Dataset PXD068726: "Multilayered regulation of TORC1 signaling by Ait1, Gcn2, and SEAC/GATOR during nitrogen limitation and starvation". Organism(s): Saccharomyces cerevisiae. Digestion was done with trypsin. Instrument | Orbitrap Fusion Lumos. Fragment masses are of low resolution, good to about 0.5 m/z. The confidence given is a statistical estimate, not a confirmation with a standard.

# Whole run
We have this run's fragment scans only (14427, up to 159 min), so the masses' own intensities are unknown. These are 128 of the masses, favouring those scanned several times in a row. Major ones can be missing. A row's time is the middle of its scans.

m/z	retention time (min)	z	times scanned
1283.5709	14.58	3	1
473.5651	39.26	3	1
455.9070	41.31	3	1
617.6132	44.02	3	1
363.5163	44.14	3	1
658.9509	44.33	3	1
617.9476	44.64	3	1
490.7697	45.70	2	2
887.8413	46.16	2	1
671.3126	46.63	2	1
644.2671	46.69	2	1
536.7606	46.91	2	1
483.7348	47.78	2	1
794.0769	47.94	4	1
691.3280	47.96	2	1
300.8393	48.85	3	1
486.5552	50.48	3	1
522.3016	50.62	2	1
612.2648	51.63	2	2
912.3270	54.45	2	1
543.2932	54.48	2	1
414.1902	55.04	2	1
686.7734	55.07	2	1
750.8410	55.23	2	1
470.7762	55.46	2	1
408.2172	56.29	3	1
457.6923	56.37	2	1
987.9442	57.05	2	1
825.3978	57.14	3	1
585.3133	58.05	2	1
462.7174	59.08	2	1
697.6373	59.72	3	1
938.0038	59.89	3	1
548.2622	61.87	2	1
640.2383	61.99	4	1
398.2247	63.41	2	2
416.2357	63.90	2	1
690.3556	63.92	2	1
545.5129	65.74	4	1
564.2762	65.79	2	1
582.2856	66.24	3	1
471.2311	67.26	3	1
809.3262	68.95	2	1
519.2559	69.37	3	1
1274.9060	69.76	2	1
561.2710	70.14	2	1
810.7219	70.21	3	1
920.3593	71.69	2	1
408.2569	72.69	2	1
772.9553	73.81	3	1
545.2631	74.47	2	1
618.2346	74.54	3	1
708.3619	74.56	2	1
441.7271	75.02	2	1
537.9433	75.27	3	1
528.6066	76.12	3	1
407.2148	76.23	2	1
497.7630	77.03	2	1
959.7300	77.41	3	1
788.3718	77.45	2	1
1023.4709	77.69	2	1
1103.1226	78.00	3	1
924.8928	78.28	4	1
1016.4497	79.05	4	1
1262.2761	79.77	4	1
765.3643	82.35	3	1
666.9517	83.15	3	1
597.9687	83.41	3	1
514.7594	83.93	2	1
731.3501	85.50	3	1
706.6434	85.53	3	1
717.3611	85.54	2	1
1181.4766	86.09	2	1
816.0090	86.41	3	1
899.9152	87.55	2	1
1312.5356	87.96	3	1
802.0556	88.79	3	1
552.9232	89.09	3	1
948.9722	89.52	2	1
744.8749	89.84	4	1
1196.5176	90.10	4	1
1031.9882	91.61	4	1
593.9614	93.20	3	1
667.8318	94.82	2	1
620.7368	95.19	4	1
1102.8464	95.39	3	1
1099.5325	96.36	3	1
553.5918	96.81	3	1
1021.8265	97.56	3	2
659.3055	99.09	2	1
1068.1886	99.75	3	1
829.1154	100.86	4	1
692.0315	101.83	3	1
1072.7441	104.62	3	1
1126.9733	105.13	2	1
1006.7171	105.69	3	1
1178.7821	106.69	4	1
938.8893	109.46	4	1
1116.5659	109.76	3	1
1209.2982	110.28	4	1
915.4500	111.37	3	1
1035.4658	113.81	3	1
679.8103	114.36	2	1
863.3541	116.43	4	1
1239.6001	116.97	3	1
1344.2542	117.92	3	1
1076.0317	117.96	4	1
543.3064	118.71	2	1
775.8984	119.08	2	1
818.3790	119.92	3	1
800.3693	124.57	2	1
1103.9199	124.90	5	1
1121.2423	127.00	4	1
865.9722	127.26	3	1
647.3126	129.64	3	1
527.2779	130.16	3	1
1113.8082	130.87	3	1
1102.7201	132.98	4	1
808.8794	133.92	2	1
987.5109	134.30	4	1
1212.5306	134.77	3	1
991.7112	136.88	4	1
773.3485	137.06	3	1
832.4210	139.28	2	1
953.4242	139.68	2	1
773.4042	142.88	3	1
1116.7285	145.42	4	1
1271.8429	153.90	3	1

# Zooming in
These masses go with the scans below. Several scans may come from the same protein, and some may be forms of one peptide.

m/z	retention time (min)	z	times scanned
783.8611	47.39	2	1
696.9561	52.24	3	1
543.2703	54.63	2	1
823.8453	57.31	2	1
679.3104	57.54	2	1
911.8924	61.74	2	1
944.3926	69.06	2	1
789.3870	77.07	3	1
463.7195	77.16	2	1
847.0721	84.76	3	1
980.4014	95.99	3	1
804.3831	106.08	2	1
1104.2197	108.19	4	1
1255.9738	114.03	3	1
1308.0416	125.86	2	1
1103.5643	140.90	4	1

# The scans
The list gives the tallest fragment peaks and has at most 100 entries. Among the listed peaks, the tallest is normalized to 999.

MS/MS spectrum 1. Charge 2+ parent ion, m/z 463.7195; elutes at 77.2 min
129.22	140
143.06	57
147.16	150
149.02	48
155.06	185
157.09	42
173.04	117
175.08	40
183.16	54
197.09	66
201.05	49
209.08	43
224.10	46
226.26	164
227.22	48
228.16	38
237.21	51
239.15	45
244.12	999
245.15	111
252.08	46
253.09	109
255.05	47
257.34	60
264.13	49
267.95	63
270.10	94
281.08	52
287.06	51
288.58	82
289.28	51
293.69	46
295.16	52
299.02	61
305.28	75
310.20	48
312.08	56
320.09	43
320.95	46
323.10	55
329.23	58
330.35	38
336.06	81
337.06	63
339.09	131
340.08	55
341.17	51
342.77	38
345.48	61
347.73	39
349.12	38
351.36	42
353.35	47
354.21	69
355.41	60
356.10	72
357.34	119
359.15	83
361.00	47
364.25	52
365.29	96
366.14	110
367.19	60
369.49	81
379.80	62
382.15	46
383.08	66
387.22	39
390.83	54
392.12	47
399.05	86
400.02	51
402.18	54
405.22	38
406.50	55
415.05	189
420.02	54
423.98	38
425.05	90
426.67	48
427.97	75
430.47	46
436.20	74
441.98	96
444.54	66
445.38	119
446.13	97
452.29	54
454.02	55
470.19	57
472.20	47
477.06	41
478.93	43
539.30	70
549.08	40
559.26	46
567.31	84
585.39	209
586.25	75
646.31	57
Annotated peaks:
mz,ion
147.16,y1
244.12,y2
359.15,y3
472.20,y4
559.26,y5
646.31,y6
281.08,b2
183.16,b2-H3PO4
270.10,b3-H3PO4
470.19,b5-H3PO4
585.39,b6-H3PO4
253.09,a2
586.25,b6-H3PO4+i
Leading candidate: S[Phospho]ISSLDPK 90%

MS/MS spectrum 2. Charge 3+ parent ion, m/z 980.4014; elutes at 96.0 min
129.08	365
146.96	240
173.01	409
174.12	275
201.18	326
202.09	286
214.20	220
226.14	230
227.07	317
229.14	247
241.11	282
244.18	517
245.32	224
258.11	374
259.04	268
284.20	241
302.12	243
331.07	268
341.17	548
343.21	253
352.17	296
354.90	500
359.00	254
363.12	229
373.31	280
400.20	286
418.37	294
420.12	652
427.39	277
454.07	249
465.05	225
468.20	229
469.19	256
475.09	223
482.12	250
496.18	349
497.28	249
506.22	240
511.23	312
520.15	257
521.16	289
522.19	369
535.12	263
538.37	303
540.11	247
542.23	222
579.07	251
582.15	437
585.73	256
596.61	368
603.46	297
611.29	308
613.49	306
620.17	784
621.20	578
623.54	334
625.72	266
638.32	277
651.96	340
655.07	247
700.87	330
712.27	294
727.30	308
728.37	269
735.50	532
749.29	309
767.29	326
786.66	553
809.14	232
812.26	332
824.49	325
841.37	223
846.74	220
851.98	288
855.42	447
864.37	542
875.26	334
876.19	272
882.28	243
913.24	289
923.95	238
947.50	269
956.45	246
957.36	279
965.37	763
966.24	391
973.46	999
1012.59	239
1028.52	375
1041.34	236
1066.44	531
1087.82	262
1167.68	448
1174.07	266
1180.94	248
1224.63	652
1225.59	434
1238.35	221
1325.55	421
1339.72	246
Annotated peaks:
mz,ion
363.12,y3
420.12,y4
521.16,y5
620.17,y6
864.37,y8
965.37,y9
1066.44,y10
1167.68,y11
1224.63,y12
1325.55,y13
331.07,b3
611.29,b5
947.50,precursor-H3PO4³⁺
966.24,y9+i
1225.59,y12+i
Leading candidate: SNES[Phospho]LDDNEEEDGVTGTTTEDVTGTSR isolated at M+1 90%

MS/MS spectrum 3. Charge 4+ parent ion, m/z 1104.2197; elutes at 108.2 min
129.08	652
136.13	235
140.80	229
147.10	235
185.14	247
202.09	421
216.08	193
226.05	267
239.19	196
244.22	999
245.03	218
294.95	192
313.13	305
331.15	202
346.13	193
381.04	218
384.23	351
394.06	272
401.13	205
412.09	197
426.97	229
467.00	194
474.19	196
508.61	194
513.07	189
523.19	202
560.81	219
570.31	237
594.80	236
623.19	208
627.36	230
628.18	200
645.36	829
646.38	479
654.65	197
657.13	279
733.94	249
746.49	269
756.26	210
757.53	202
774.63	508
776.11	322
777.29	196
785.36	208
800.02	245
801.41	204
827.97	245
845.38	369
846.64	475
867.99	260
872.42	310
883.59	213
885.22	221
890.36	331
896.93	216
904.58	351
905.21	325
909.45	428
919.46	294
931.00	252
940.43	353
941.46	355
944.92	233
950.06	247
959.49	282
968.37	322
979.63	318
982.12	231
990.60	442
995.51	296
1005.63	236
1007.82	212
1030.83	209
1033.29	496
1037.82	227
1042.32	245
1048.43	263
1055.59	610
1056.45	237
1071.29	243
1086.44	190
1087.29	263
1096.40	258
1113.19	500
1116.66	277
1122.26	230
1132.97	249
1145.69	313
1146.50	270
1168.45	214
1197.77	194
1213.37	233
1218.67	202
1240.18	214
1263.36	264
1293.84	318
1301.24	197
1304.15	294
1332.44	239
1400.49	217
Annotated peaks:
mz,ion
147.10,y1
645.36,y6
845.38,y8
1055.59,y10
202.09,b2
331.15,b3
129.08,y1-H2O
627.36,y6-H2O
313.13,b3-H2O
401.13,b4-NH3
1218.67,y33³⁺ or y11-H2O
1056.45,y10+i
Leading candidate: SNESLDDNEEEDGVTGTTT[Phospho]EDVTGTSREET[Phospho]PLAEPTNVSK 15%; SNESLDDNEEEDGVTGTT[Phospho]TEDVTGTSREET[Phospho]PLAEPTNVSK 15%; SNESLDDNEEEDGVT[Phospho]GTTTEDVTGTSREET[Phospho]PLAEPTNVSK 10%; SNESLDDNEEEDGVTGT[Phospho]TTEDVTGTSREET[Phospho]PLAEPTNVSK 10%
Same sequence; the site is what is uncertain.

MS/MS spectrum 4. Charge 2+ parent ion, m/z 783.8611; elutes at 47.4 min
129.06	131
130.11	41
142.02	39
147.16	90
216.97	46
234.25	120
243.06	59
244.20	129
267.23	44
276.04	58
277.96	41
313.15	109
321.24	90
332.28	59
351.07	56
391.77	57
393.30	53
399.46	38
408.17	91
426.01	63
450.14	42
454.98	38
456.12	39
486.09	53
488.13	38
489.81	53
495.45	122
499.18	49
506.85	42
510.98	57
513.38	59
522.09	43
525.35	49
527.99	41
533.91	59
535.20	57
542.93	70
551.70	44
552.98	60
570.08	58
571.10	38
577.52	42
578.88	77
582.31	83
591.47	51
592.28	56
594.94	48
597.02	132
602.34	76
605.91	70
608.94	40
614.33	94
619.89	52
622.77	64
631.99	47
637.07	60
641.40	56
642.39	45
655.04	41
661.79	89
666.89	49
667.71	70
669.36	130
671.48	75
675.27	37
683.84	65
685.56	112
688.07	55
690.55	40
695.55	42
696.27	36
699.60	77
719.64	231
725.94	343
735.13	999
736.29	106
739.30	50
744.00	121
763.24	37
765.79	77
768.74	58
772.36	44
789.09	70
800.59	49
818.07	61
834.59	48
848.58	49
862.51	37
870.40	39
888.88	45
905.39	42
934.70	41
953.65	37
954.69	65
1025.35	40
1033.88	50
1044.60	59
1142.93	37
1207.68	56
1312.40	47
Annotated peaks:
mz,ion
147.16,y1
234.25,y2
321.24,y3
408.17,y4
495.45,y5
582.31,y6
669.36,y7
244.20,b2
313.15,b3-H3PO4
513.38,b5-H3PO4
800.59,b8-H3PO4
661.79,b14-H3PO4²⁺
129.06,y1-H2O or a1
735.13,precursor-H3PO4²⁺
Leading candidate: RSS[Phospho]ISSTVSSSSSSK 55%; RS[Phospho]SISSTVSSSSSSK 25%; RSSIS[Phospho]STVSSSSSSK 15%
Same sequence; the site is what is uncertain.

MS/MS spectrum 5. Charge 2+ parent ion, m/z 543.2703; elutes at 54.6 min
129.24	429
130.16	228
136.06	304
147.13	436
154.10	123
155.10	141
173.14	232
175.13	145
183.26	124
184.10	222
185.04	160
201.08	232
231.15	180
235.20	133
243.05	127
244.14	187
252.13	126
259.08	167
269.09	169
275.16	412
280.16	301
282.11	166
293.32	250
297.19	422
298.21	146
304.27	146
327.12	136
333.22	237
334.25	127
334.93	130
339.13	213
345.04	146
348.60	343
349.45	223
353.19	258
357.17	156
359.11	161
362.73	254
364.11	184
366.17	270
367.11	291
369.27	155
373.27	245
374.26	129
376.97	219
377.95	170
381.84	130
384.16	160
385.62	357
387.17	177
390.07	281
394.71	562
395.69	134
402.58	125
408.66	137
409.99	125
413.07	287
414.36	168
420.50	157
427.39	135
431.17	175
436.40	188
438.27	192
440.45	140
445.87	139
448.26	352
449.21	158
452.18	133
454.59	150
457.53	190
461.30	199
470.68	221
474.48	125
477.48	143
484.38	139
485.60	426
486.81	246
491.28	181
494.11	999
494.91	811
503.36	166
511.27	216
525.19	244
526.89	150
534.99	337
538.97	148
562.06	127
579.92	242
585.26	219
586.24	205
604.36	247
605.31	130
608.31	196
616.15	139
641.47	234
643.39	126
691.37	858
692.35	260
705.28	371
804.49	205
Annotated peaks:
mz,ion
147.13,y1
275.16,y2
491.28,y4
604.36,y5
691.37,y6
804.49,y7
282.11,b2
184.10,b2-H3PO4
297.19,b3-H3PO4
384.16,b4-H3PO4
367.11,a3
494.11,precursor-H3PO4²⁺
605.31,y5+i
692.35,y6+i
Leading candidate: S[Phospho]NLSLTDKK 99%

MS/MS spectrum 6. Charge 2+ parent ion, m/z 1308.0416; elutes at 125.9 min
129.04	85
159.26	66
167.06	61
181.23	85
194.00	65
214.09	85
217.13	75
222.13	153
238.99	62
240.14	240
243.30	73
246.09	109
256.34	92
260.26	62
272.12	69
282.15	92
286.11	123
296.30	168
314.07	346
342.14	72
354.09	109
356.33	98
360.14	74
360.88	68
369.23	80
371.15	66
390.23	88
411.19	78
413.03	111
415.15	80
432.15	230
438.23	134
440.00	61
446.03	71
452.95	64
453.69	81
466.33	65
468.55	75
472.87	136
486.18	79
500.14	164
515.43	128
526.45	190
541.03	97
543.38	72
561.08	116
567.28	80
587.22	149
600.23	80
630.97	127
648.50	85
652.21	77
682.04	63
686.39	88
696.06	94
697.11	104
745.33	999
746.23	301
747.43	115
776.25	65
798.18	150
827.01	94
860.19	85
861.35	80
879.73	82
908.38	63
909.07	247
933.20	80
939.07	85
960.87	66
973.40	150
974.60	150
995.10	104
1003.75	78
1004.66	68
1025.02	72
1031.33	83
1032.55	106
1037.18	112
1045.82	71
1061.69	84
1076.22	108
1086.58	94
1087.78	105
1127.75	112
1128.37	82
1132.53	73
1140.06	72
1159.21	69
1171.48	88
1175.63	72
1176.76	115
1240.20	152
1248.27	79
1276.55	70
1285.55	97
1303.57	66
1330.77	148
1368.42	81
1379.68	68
Annotated peaks:
mz,ion
246.09,y2
432.15,y3
561.08,y4
745.33,y6
860.19,y7
973.40,y8
1086.58,y9
682.04,b5
129.04,y1-H2O
415.15,y3-NH3
238.99,b2-H2O
240.14,b2-NH3
746.23,y6+i
Leading candidate: QKES[Phospho]EDEDEDDEIIDPSEWVK 99%

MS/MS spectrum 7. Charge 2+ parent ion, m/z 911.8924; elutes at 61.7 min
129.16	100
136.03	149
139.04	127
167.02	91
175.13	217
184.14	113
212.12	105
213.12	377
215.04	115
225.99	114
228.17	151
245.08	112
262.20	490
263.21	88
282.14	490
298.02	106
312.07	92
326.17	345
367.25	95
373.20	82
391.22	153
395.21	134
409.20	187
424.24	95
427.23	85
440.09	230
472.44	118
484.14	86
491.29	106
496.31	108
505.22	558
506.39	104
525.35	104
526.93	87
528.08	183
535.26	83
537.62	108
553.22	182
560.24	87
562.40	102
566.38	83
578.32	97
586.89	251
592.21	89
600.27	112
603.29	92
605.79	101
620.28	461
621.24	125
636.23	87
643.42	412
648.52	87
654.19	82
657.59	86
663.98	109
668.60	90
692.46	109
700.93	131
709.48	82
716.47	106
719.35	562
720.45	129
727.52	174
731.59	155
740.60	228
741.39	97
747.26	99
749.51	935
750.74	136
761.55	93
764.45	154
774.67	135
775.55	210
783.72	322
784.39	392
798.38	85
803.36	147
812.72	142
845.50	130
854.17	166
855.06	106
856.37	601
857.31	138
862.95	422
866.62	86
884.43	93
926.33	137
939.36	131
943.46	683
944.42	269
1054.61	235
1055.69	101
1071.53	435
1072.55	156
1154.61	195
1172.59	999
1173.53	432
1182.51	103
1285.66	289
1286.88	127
Annotated peaks:
mz,ion
175.13,y1
262.20,y2
391.22,y3
505.22,y4
620.28,y5
719.35,y6
856.37,y7
943.46,y8
472.44,y8²⁺
1071.53,y9
1172.59,y10
586.89,y10²⁺
1285.66,y11
643.42,y11²⁺
700.93,y12²⁺
749.51,y13²⁺
326.17,b3
373.20,y3-H2O
603.29,y5-NH3
228.17,b3-H3PO4
298.02,a3
395.21,a4
862.95,precursor-H3PO4²⁺
506.39,y4+i
621.24,y5+i
720.45,y6+i
857.31,y7+i
944.42,y8+i
1072.55,y9+i
1173.53,y10+i
Leading candidate: TGS[Phospho]PDITQSHVDNESR 95%

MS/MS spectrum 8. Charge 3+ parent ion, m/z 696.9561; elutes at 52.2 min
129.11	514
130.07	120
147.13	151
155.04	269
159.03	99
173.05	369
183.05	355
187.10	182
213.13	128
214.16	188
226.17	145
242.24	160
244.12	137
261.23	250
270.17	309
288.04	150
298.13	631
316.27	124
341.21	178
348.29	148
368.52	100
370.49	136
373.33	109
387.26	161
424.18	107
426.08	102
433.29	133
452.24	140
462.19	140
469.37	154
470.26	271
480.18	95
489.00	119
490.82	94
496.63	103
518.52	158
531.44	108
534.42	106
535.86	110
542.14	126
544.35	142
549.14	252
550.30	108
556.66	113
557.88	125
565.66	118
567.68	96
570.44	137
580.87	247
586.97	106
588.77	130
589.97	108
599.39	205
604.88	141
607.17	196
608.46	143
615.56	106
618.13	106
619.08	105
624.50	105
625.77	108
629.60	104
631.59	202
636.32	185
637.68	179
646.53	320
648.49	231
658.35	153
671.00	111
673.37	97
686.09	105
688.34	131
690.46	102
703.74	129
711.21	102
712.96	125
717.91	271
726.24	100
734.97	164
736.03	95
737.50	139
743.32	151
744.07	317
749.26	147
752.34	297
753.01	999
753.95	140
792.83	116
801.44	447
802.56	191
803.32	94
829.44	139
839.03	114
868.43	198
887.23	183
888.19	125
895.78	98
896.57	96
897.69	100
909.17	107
Annotated peaks:
mz,ion
147.13,y1
261.23,y2
348.29,y3
462.19,y4
549.14,y5
636.32,y6
749.26,y7
753.01,y13²⁺
801.44,y14²⁺
316.27,b3
387.26,b4
671.00,b12²⁺
129.11,y1-H2O
646.53,y12-H3PO4²⁺
183.05,b2-H2O
298.13,b3-H2O
173.05,a2
550.30,y5+i
Leading candidate: EADATPDDDRS[Phospho]SISSNSNK 50%; EADATPDDDRSS[Phospho]ISSNSNK 45%
Same sequence; the site is what is uncertain.

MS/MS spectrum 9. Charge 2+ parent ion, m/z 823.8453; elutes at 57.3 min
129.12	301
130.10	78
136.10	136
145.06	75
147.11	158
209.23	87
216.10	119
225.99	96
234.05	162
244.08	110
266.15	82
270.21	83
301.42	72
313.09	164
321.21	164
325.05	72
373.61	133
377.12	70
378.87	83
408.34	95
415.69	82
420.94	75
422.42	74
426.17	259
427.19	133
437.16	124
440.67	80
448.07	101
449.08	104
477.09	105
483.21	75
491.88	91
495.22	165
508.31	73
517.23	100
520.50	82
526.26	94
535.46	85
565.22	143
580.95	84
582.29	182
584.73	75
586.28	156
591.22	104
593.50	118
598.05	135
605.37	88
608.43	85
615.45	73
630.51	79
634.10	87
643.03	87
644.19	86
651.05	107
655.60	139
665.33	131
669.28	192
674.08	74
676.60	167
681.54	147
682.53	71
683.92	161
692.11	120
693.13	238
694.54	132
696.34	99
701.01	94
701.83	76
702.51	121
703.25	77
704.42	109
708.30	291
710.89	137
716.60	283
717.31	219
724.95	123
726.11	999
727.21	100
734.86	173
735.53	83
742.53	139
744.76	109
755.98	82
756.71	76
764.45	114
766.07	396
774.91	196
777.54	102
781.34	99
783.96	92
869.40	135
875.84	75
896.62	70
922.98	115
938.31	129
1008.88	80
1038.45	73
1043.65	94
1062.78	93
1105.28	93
Annotated peaks:
mz,ion
147.11,y1
234.05,y2
321.21,y3
408.34,y4
495.22,y5
582.29,y6
669.28,y7
869.40,y9
244.08,b2
565.22,y6-NH3
313.09,b3-H3PO4
674.08,b5-NH3
781.34,b7-H3PO4
129.12,a1
216.10,a2 or y2-H2O
426.17,b4-H3PO4 or y9-H2O²⁺
774.91,precursor-H3PO4²⁺
Leading candidate: RSS[Phospho]IS[Phospho]STVSSSSSSK 40%; RSS[Phospho]ISS[Phospho]TVSSSSSSK 25%; RSSIS[Phospho]S[Phospho]TVSSSSSSK 10%; RS[Phospho]SIS[Phospho]STVSSSSSSK 10%
Same sequence; the site is what is uncertain.

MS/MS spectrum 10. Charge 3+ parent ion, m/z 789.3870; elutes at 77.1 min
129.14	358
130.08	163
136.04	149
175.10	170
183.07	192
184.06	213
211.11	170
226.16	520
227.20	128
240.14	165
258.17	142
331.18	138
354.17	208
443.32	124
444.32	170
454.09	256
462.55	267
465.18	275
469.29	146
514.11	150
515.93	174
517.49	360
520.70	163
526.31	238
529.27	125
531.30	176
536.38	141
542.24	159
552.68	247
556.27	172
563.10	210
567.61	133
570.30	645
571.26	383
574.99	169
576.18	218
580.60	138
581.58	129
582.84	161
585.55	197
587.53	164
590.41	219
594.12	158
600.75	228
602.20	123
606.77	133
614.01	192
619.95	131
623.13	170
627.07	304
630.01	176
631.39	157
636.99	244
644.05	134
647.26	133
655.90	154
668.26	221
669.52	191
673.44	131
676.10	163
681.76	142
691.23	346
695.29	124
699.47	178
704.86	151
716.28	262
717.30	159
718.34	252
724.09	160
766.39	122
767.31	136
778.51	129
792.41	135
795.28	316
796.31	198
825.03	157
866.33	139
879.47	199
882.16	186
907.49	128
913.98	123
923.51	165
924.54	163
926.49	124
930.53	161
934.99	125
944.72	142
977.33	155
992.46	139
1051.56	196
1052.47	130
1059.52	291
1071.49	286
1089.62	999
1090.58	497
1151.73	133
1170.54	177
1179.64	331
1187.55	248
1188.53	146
Annotated peaks:
mz,ion
175.10,y1
542.24,y4
977.33,y8
1187.55,y10
570.30,b5
795.28,b7
923.51,b8
1051.56,b9
526.31,b9²⁺
1179.64,b10
590.41,b10²⁺
695.29,b12²⁺
331.18,y3-H3PO4
444.32,y4-H3PO4
531.30,y5-H3PO4
716.28,y7-H3PO4
879.47,y8-H3PO4
992.46,y9-H3PO4
1089.62,y10-H3PO4
129.14,a1
226.16,a2
136.04,imm Y
717.30,y7-H3PO4+i
796.31,b7+i
1052.47,b9+i
1188.53,y10+i
Leading candidate: RPTSQPQQQQPLYNASLSS[Phospho]R 70%; RPTSQPQQQQPLYNASLS[Phospho]SR 25%
Same sequence; the site is what is uncertain.

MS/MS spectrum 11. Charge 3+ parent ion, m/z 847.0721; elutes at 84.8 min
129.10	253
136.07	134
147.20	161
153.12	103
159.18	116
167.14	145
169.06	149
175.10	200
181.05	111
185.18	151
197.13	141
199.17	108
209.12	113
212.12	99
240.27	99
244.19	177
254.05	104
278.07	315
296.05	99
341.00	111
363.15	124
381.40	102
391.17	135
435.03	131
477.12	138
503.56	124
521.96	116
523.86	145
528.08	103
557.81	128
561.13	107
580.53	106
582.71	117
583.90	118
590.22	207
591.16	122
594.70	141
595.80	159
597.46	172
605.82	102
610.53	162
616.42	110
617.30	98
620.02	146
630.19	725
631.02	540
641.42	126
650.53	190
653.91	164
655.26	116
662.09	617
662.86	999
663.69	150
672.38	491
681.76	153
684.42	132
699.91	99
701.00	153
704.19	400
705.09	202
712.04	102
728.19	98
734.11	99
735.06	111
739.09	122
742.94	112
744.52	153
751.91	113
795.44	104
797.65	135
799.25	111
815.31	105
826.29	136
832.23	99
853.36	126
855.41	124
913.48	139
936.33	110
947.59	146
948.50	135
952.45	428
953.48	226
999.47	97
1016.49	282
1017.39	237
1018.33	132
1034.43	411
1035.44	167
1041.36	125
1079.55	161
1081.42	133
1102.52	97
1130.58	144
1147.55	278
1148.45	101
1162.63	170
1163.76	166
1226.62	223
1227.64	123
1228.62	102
Annotated peaks:
mz,ion
175.10,y1
590.22,y5
1034.43,y9
1147.55,y10
244.19,b2
826.29,b7
999.47,b10-H3PO4
704.19,b14-H3PO4²⁺
129.10,a1
815.31,y7-H2O or b8-H3PO4
1035.44,y9+i
Leading candidate: RSTS[Phospho]NLSSPSPVVLSNNEQESAR 50%; RST[Phospho]SNLSSPSPVVLSNNEQESAR 30%; RS[Phospho]TSNLSSPSPVVLSNNEQESAR 15%
Same sequence; the site is what is uncertain.

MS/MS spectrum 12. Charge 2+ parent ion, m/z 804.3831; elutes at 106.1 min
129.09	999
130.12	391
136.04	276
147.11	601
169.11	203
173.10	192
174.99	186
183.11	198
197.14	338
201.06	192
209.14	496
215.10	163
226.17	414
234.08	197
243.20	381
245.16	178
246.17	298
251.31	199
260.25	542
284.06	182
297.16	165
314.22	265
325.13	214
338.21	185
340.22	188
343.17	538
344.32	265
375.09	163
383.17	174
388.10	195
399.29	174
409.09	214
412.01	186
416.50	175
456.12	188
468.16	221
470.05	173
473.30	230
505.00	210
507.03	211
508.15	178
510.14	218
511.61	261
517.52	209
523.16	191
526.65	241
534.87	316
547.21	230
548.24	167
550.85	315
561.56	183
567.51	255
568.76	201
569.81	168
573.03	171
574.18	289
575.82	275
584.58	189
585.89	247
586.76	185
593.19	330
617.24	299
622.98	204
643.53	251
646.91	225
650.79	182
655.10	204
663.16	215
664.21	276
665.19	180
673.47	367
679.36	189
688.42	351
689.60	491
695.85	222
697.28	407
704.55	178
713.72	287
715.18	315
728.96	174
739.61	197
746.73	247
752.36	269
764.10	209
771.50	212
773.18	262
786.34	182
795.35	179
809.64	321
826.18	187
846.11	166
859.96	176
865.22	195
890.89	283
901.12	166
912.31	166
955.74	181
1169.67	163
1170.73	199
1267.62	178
Annotated peaks:
mz,ion
147.11,y1
260.25,y2
473.30,y4
673.47,y6
243.20,b2
314.22,b3
655.10,b6
129.09,y1-H2O
1267.62,y12-H3PO4
226.17,b2-NH3
297.16,b3-NH3
383.17,b4-H3PO4
215.10,a2
795.35,precursor-H2O²⁺
Leading candidate: NKAS[Phospho]SSS[Phospho]LSLNVLK 30%; NKAS[Phospho]SS[Phospho]SLSLNVLK 25%; NKAS[Phospho]S[Phospho]SSLSLNVLK 15%; NKASS[Phospho]S[Phospho]SLSLNVLK 10%
Same sequence; the site is what is uncertain.

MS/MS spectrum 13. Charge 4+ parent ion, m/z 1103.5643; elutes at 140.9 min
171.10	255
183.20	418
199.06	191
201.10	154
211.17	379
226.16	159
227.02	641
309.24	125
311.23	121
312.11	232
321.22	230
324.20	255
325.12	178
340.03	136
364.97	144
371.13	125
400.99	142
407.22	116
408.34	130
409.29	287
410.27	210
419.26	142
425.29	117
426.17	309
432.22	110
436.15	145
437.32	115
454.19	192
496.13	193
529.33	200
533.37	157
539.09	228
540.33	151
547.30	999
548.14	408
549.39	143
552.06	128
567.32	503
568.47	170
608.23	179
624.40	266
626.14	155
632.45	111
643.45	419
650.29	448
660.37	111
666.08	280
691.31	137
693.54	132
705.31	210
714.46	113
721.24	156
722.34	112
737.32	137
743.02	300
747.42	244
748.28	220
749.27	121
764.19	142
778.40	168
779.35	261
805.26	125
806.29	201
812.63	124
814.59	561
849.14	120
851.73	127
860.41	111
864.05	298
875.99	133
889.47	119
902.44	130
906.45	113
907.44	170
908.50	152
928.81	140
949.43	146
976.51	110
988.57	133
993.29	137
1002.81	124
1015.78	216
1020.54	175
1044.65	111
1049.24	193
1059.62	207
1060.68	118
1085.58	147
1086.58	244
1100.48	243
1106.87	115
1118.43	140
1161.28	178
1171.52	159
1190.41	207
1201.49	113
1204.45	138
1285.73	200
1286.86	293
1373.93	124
Annotated peaks:
mz,ion
321.22,y3
547.30,y5
660.37,y6
747.42,y7
860.41,y8
988.57,y9
1059.62,y10
1285.73,y12
650.29,b6
778.40,b7
907.44,b8
454.19,b8²⁺
1020.54,b9
1201.49,b10
432.22,y4-H2O
529.33,y5-H2O
211.17,b2-H2O
419.26,b4-H2O
889.47,b8-H2O
814.59,b15-H3PO4²⁺
201.10,a2
643.45,y12²⁺ or y6-NH3
548.14,y5+i
1060.68,y10+i
Leading candidate: EVAHNVQELT[Phospho]PQVEAVTPLINEPEPLPTPEAQISIPESSK 90%

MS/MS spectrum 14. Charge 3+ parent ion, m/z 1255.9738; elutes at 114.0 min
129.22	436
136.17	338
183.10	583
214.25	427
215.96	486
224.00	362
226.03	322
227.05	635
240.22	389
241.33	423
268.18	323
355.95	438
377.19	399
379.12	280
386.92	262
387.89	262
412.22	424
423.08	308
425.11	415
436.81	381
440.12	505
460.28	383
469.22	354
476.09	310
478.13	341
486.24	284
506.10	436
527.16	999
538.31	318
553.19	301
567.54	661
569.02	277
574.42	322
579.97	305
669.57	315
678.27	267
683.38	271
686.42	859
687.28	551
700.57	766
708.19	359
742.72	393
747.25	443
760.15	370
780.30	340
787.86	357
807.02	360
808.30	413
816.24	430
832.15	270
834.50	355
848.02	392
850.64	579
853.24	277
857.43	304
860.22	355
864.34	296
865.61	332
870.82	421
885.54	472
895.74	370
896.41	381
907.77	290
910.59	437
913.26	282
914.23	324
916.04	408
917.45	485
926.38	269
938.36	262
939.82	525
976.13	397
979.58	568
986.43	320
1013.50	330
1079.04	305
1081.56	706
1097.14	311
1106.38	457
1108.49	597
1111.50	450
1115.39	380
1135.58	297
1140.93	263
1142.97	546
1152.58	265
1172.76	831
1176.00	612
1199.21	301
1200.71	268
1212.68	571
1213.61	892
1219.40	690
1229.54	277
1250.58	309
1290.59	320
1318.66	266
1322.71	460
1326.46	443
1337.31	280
Annotated peaks:
mz,ion
377.19,y3
686.42,y6
1212.68,y11
486.24,b4
979.58,b9
567.54,b11²⁺
1326.46,b25²⁺
Leading candidate: KEEVPEPVAGPIVESSVTEKS[Phospho]PALPQADDPIVETK 25%; KEEVPEPVAGPIVES[Phospho]SVTEKSPALPQADDPIVETK 15%; KEEVPEPVAGPIVESS[Phospho]VTEKSPALPQADDPIVETK 15%; KEEVPEPVAGPIVESSVT[Phospho]EKSPALPQADDPIVETK 5%
Same sequence; the site is what is uncertain.

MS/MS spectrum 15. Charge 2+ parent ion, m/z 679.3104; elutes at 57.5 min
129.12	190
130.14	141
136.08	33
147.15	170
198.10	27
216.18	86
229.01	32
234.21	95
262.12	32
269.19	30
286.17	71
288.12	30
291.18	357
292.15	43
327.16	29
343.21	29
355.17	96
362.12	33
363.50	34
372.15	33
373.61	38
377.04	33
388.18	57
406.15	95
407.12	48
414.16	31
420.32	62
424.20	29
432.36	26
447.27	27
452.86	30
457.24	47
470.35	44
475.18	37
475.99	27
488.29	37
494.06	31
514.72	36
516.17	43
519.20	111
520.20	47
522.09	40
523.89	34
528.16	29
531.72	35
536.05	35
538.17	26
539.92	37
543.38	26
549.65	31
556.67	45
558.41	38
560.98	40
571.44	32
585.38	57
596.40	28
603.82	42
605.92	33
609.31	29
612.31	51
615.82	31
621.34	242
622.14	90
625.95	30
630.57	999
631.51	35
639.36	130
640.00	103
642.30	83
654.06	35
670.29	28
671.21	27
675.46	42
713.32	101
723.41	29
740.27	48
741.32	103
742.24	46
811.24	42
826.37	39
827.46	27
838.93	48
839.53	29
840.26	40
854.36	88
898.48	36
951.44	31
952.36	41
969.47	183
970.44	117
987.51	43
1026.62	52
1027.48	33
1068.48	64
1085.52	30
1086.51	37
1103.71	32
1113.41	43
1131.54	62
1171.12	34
Annotated peaks:
mz,ion
147.15,y1
234.21,y2
291.18,y3
406.15,y4
519.20,y5
675.46,y7
286.17,b2
740.27,b6
952.36,b8
216.18,y2-H2O
388.18,y4-H2O
269.19,b2-NH3
355.17,b3-H3PO4
585.38,b5-H3PO4
642.30,b6-H3PO4
741.32,b7-H3PO4
854.36,b8-H3PO4
969.47,b9-H3PO4
1026.62,b10-H3PO4
129.12,a1 or y1-H2O
630.57,precursor-H3PO4²⁺
520.20,y5+i
742.24,b7-H3PO4+i
970.44,b9-H3PO4+i
1027.48,b10-H3PO4+i
Leading candidate: RES[Phospho]TEGVLDGSK 60%; REST[Phospho]EGVLDGSK 40%
Same sequence; the site is what is uncertain.

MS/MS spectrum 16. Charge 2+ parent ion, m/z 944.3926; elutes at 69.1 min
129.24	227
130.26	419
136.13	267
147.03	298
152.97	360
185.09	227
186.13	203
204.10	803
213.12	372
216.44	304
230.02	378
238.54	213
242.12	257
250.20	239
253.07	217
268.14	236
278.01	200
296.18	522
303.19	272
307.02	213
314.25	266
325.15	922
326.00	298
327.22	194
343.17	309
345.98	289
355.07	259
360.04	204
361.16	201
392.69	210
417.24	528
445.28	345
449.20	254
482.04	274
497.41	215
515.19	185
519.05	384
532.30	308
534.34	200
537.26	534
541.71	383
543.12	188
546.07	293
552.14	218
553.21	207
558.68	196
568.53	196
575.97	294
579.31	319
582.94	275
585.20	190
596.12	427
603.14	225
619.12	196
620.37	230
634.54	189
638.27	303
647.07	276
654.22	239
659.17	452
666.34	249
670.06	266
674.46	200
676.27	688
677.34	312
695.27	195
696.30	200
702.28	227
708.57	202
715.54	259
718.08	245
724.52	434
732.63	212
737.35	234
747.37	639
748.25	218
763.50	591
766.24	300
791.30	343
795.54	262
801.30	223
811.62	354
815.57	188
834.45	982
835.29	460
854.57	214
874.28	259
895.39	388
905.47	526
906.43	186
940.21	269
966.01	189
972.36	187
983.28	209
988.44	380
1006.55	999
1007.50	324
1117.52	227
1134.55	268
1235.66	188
Annotated peaks:
mz,ion
147.03,y1
204.10,y2
303.19,y3
417.24,y4
532.30,y5
676.27,y7
747.37,y8
834.45,y9
905.47,y10
1006.55,y11
1134.55,y12
1235.66,y13
724.52,y15²⁺
983.28,b9
1117.52,y12-NH3
242.12,b3-H3PO4
343.17,b4-H3PO4
895.39,precursor-H3PO4²⁺
677.34,y7+i
748.25,y8+i
835.29,y9+i
906.43,y10+i
1007.50,y11+i
Leading candidate: N[Deamidated]GS[Phospho]TPDTQTASAGSDNVGK 90%

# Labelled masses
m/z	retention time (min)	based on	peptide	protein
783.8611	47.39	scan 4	RSS[Phospho]ISSTVSSSSSSK (site uncertain)	ALK1
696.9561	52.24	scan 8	EADATPDDDRS[Phospho]SISSNSNK (site uncertain)	MTC1
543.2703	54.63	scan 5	S[Phospho]NLSLTDKK	MTC1
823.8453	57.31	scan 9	RSS[Phospho]IS[Phospho]STVSSSSSSK (site uncertain)	ALK1
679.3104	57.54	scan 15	RES[Phospho]TEGVLDGSK (site uncertain)	CRP1
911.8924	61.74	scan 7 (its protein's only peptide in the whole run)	TGS[Phospho]PDITQSHVDNESR	MRE11 (rests on one peptide)
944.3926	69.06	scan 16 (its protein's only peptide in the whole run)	N[Deamidated]GS[Phospho]TPDTQTASAGSDNVGK	GPA2 (rests on one peptide)
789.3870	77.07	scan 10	RPTSQPQQQQPLYNASLSS[Phospho]R (site uncertain)	ALK1
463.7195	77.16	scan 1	S[Phospho]ISSLDPK	NIC96
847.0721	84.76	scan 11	RSTS[Phospho]NLSSPSPVVLSNNEQESAR (site uncertain)	SGM1
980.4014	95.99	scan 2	SNES[Phospho]LDDNEEEDGVTGTTTEDVTGTSR isolated at M+1	CRP1
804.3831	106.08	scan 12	NKAS[Phospho]SSS[Phospho]LSLNVLK (only a guess)	ALK1, if the peptide is right
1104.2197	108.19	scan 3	SNESLDDNEEEDGVTGTTT[Phospho]EDVTGTSREET[Phospho]PLAEPTNVSK (only a guess)	CRP1, if the peptide is right
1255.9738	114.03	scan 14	KEEVPEPVAGPIVESSVTEKS[Phospho]PALPQADDPIVETK (only a guess)	CRP1, if the peptide is right
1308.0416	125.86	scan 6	QKES[Phospho]EDEDEDDEIIDPSEWVK	MTC1
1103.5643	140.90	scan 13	EVAHNVQELT[Phospho]PQVEAVTPLINEPEPLPTPEAQISIPESSK	CRP1

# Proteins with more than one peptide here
- Scans 2, 13 and 15: 3 peptides of Cruciform DNA-recognizing protein 1 (CRP1, P38845). These scans cover residues 153-179, 286-325 and 341-352 of its 465 residues. Scans 3 and 14 may belong here too.
- Scans 4, 9 and 10: 2 peptides of Serine/threonine-protein kinase Haspin homolog ALK1 (ALK1, P43633). These scans cover residues 236-270 of its 760 residues. Scan 12 may belong here too.
- Scans 5, 6 and 8: 3 peptides of Maintenance of telomere capping protein 1 (MTC1, P47018). These scans cover residues 72-80, 326-344 and 433-453 of its 478 residues.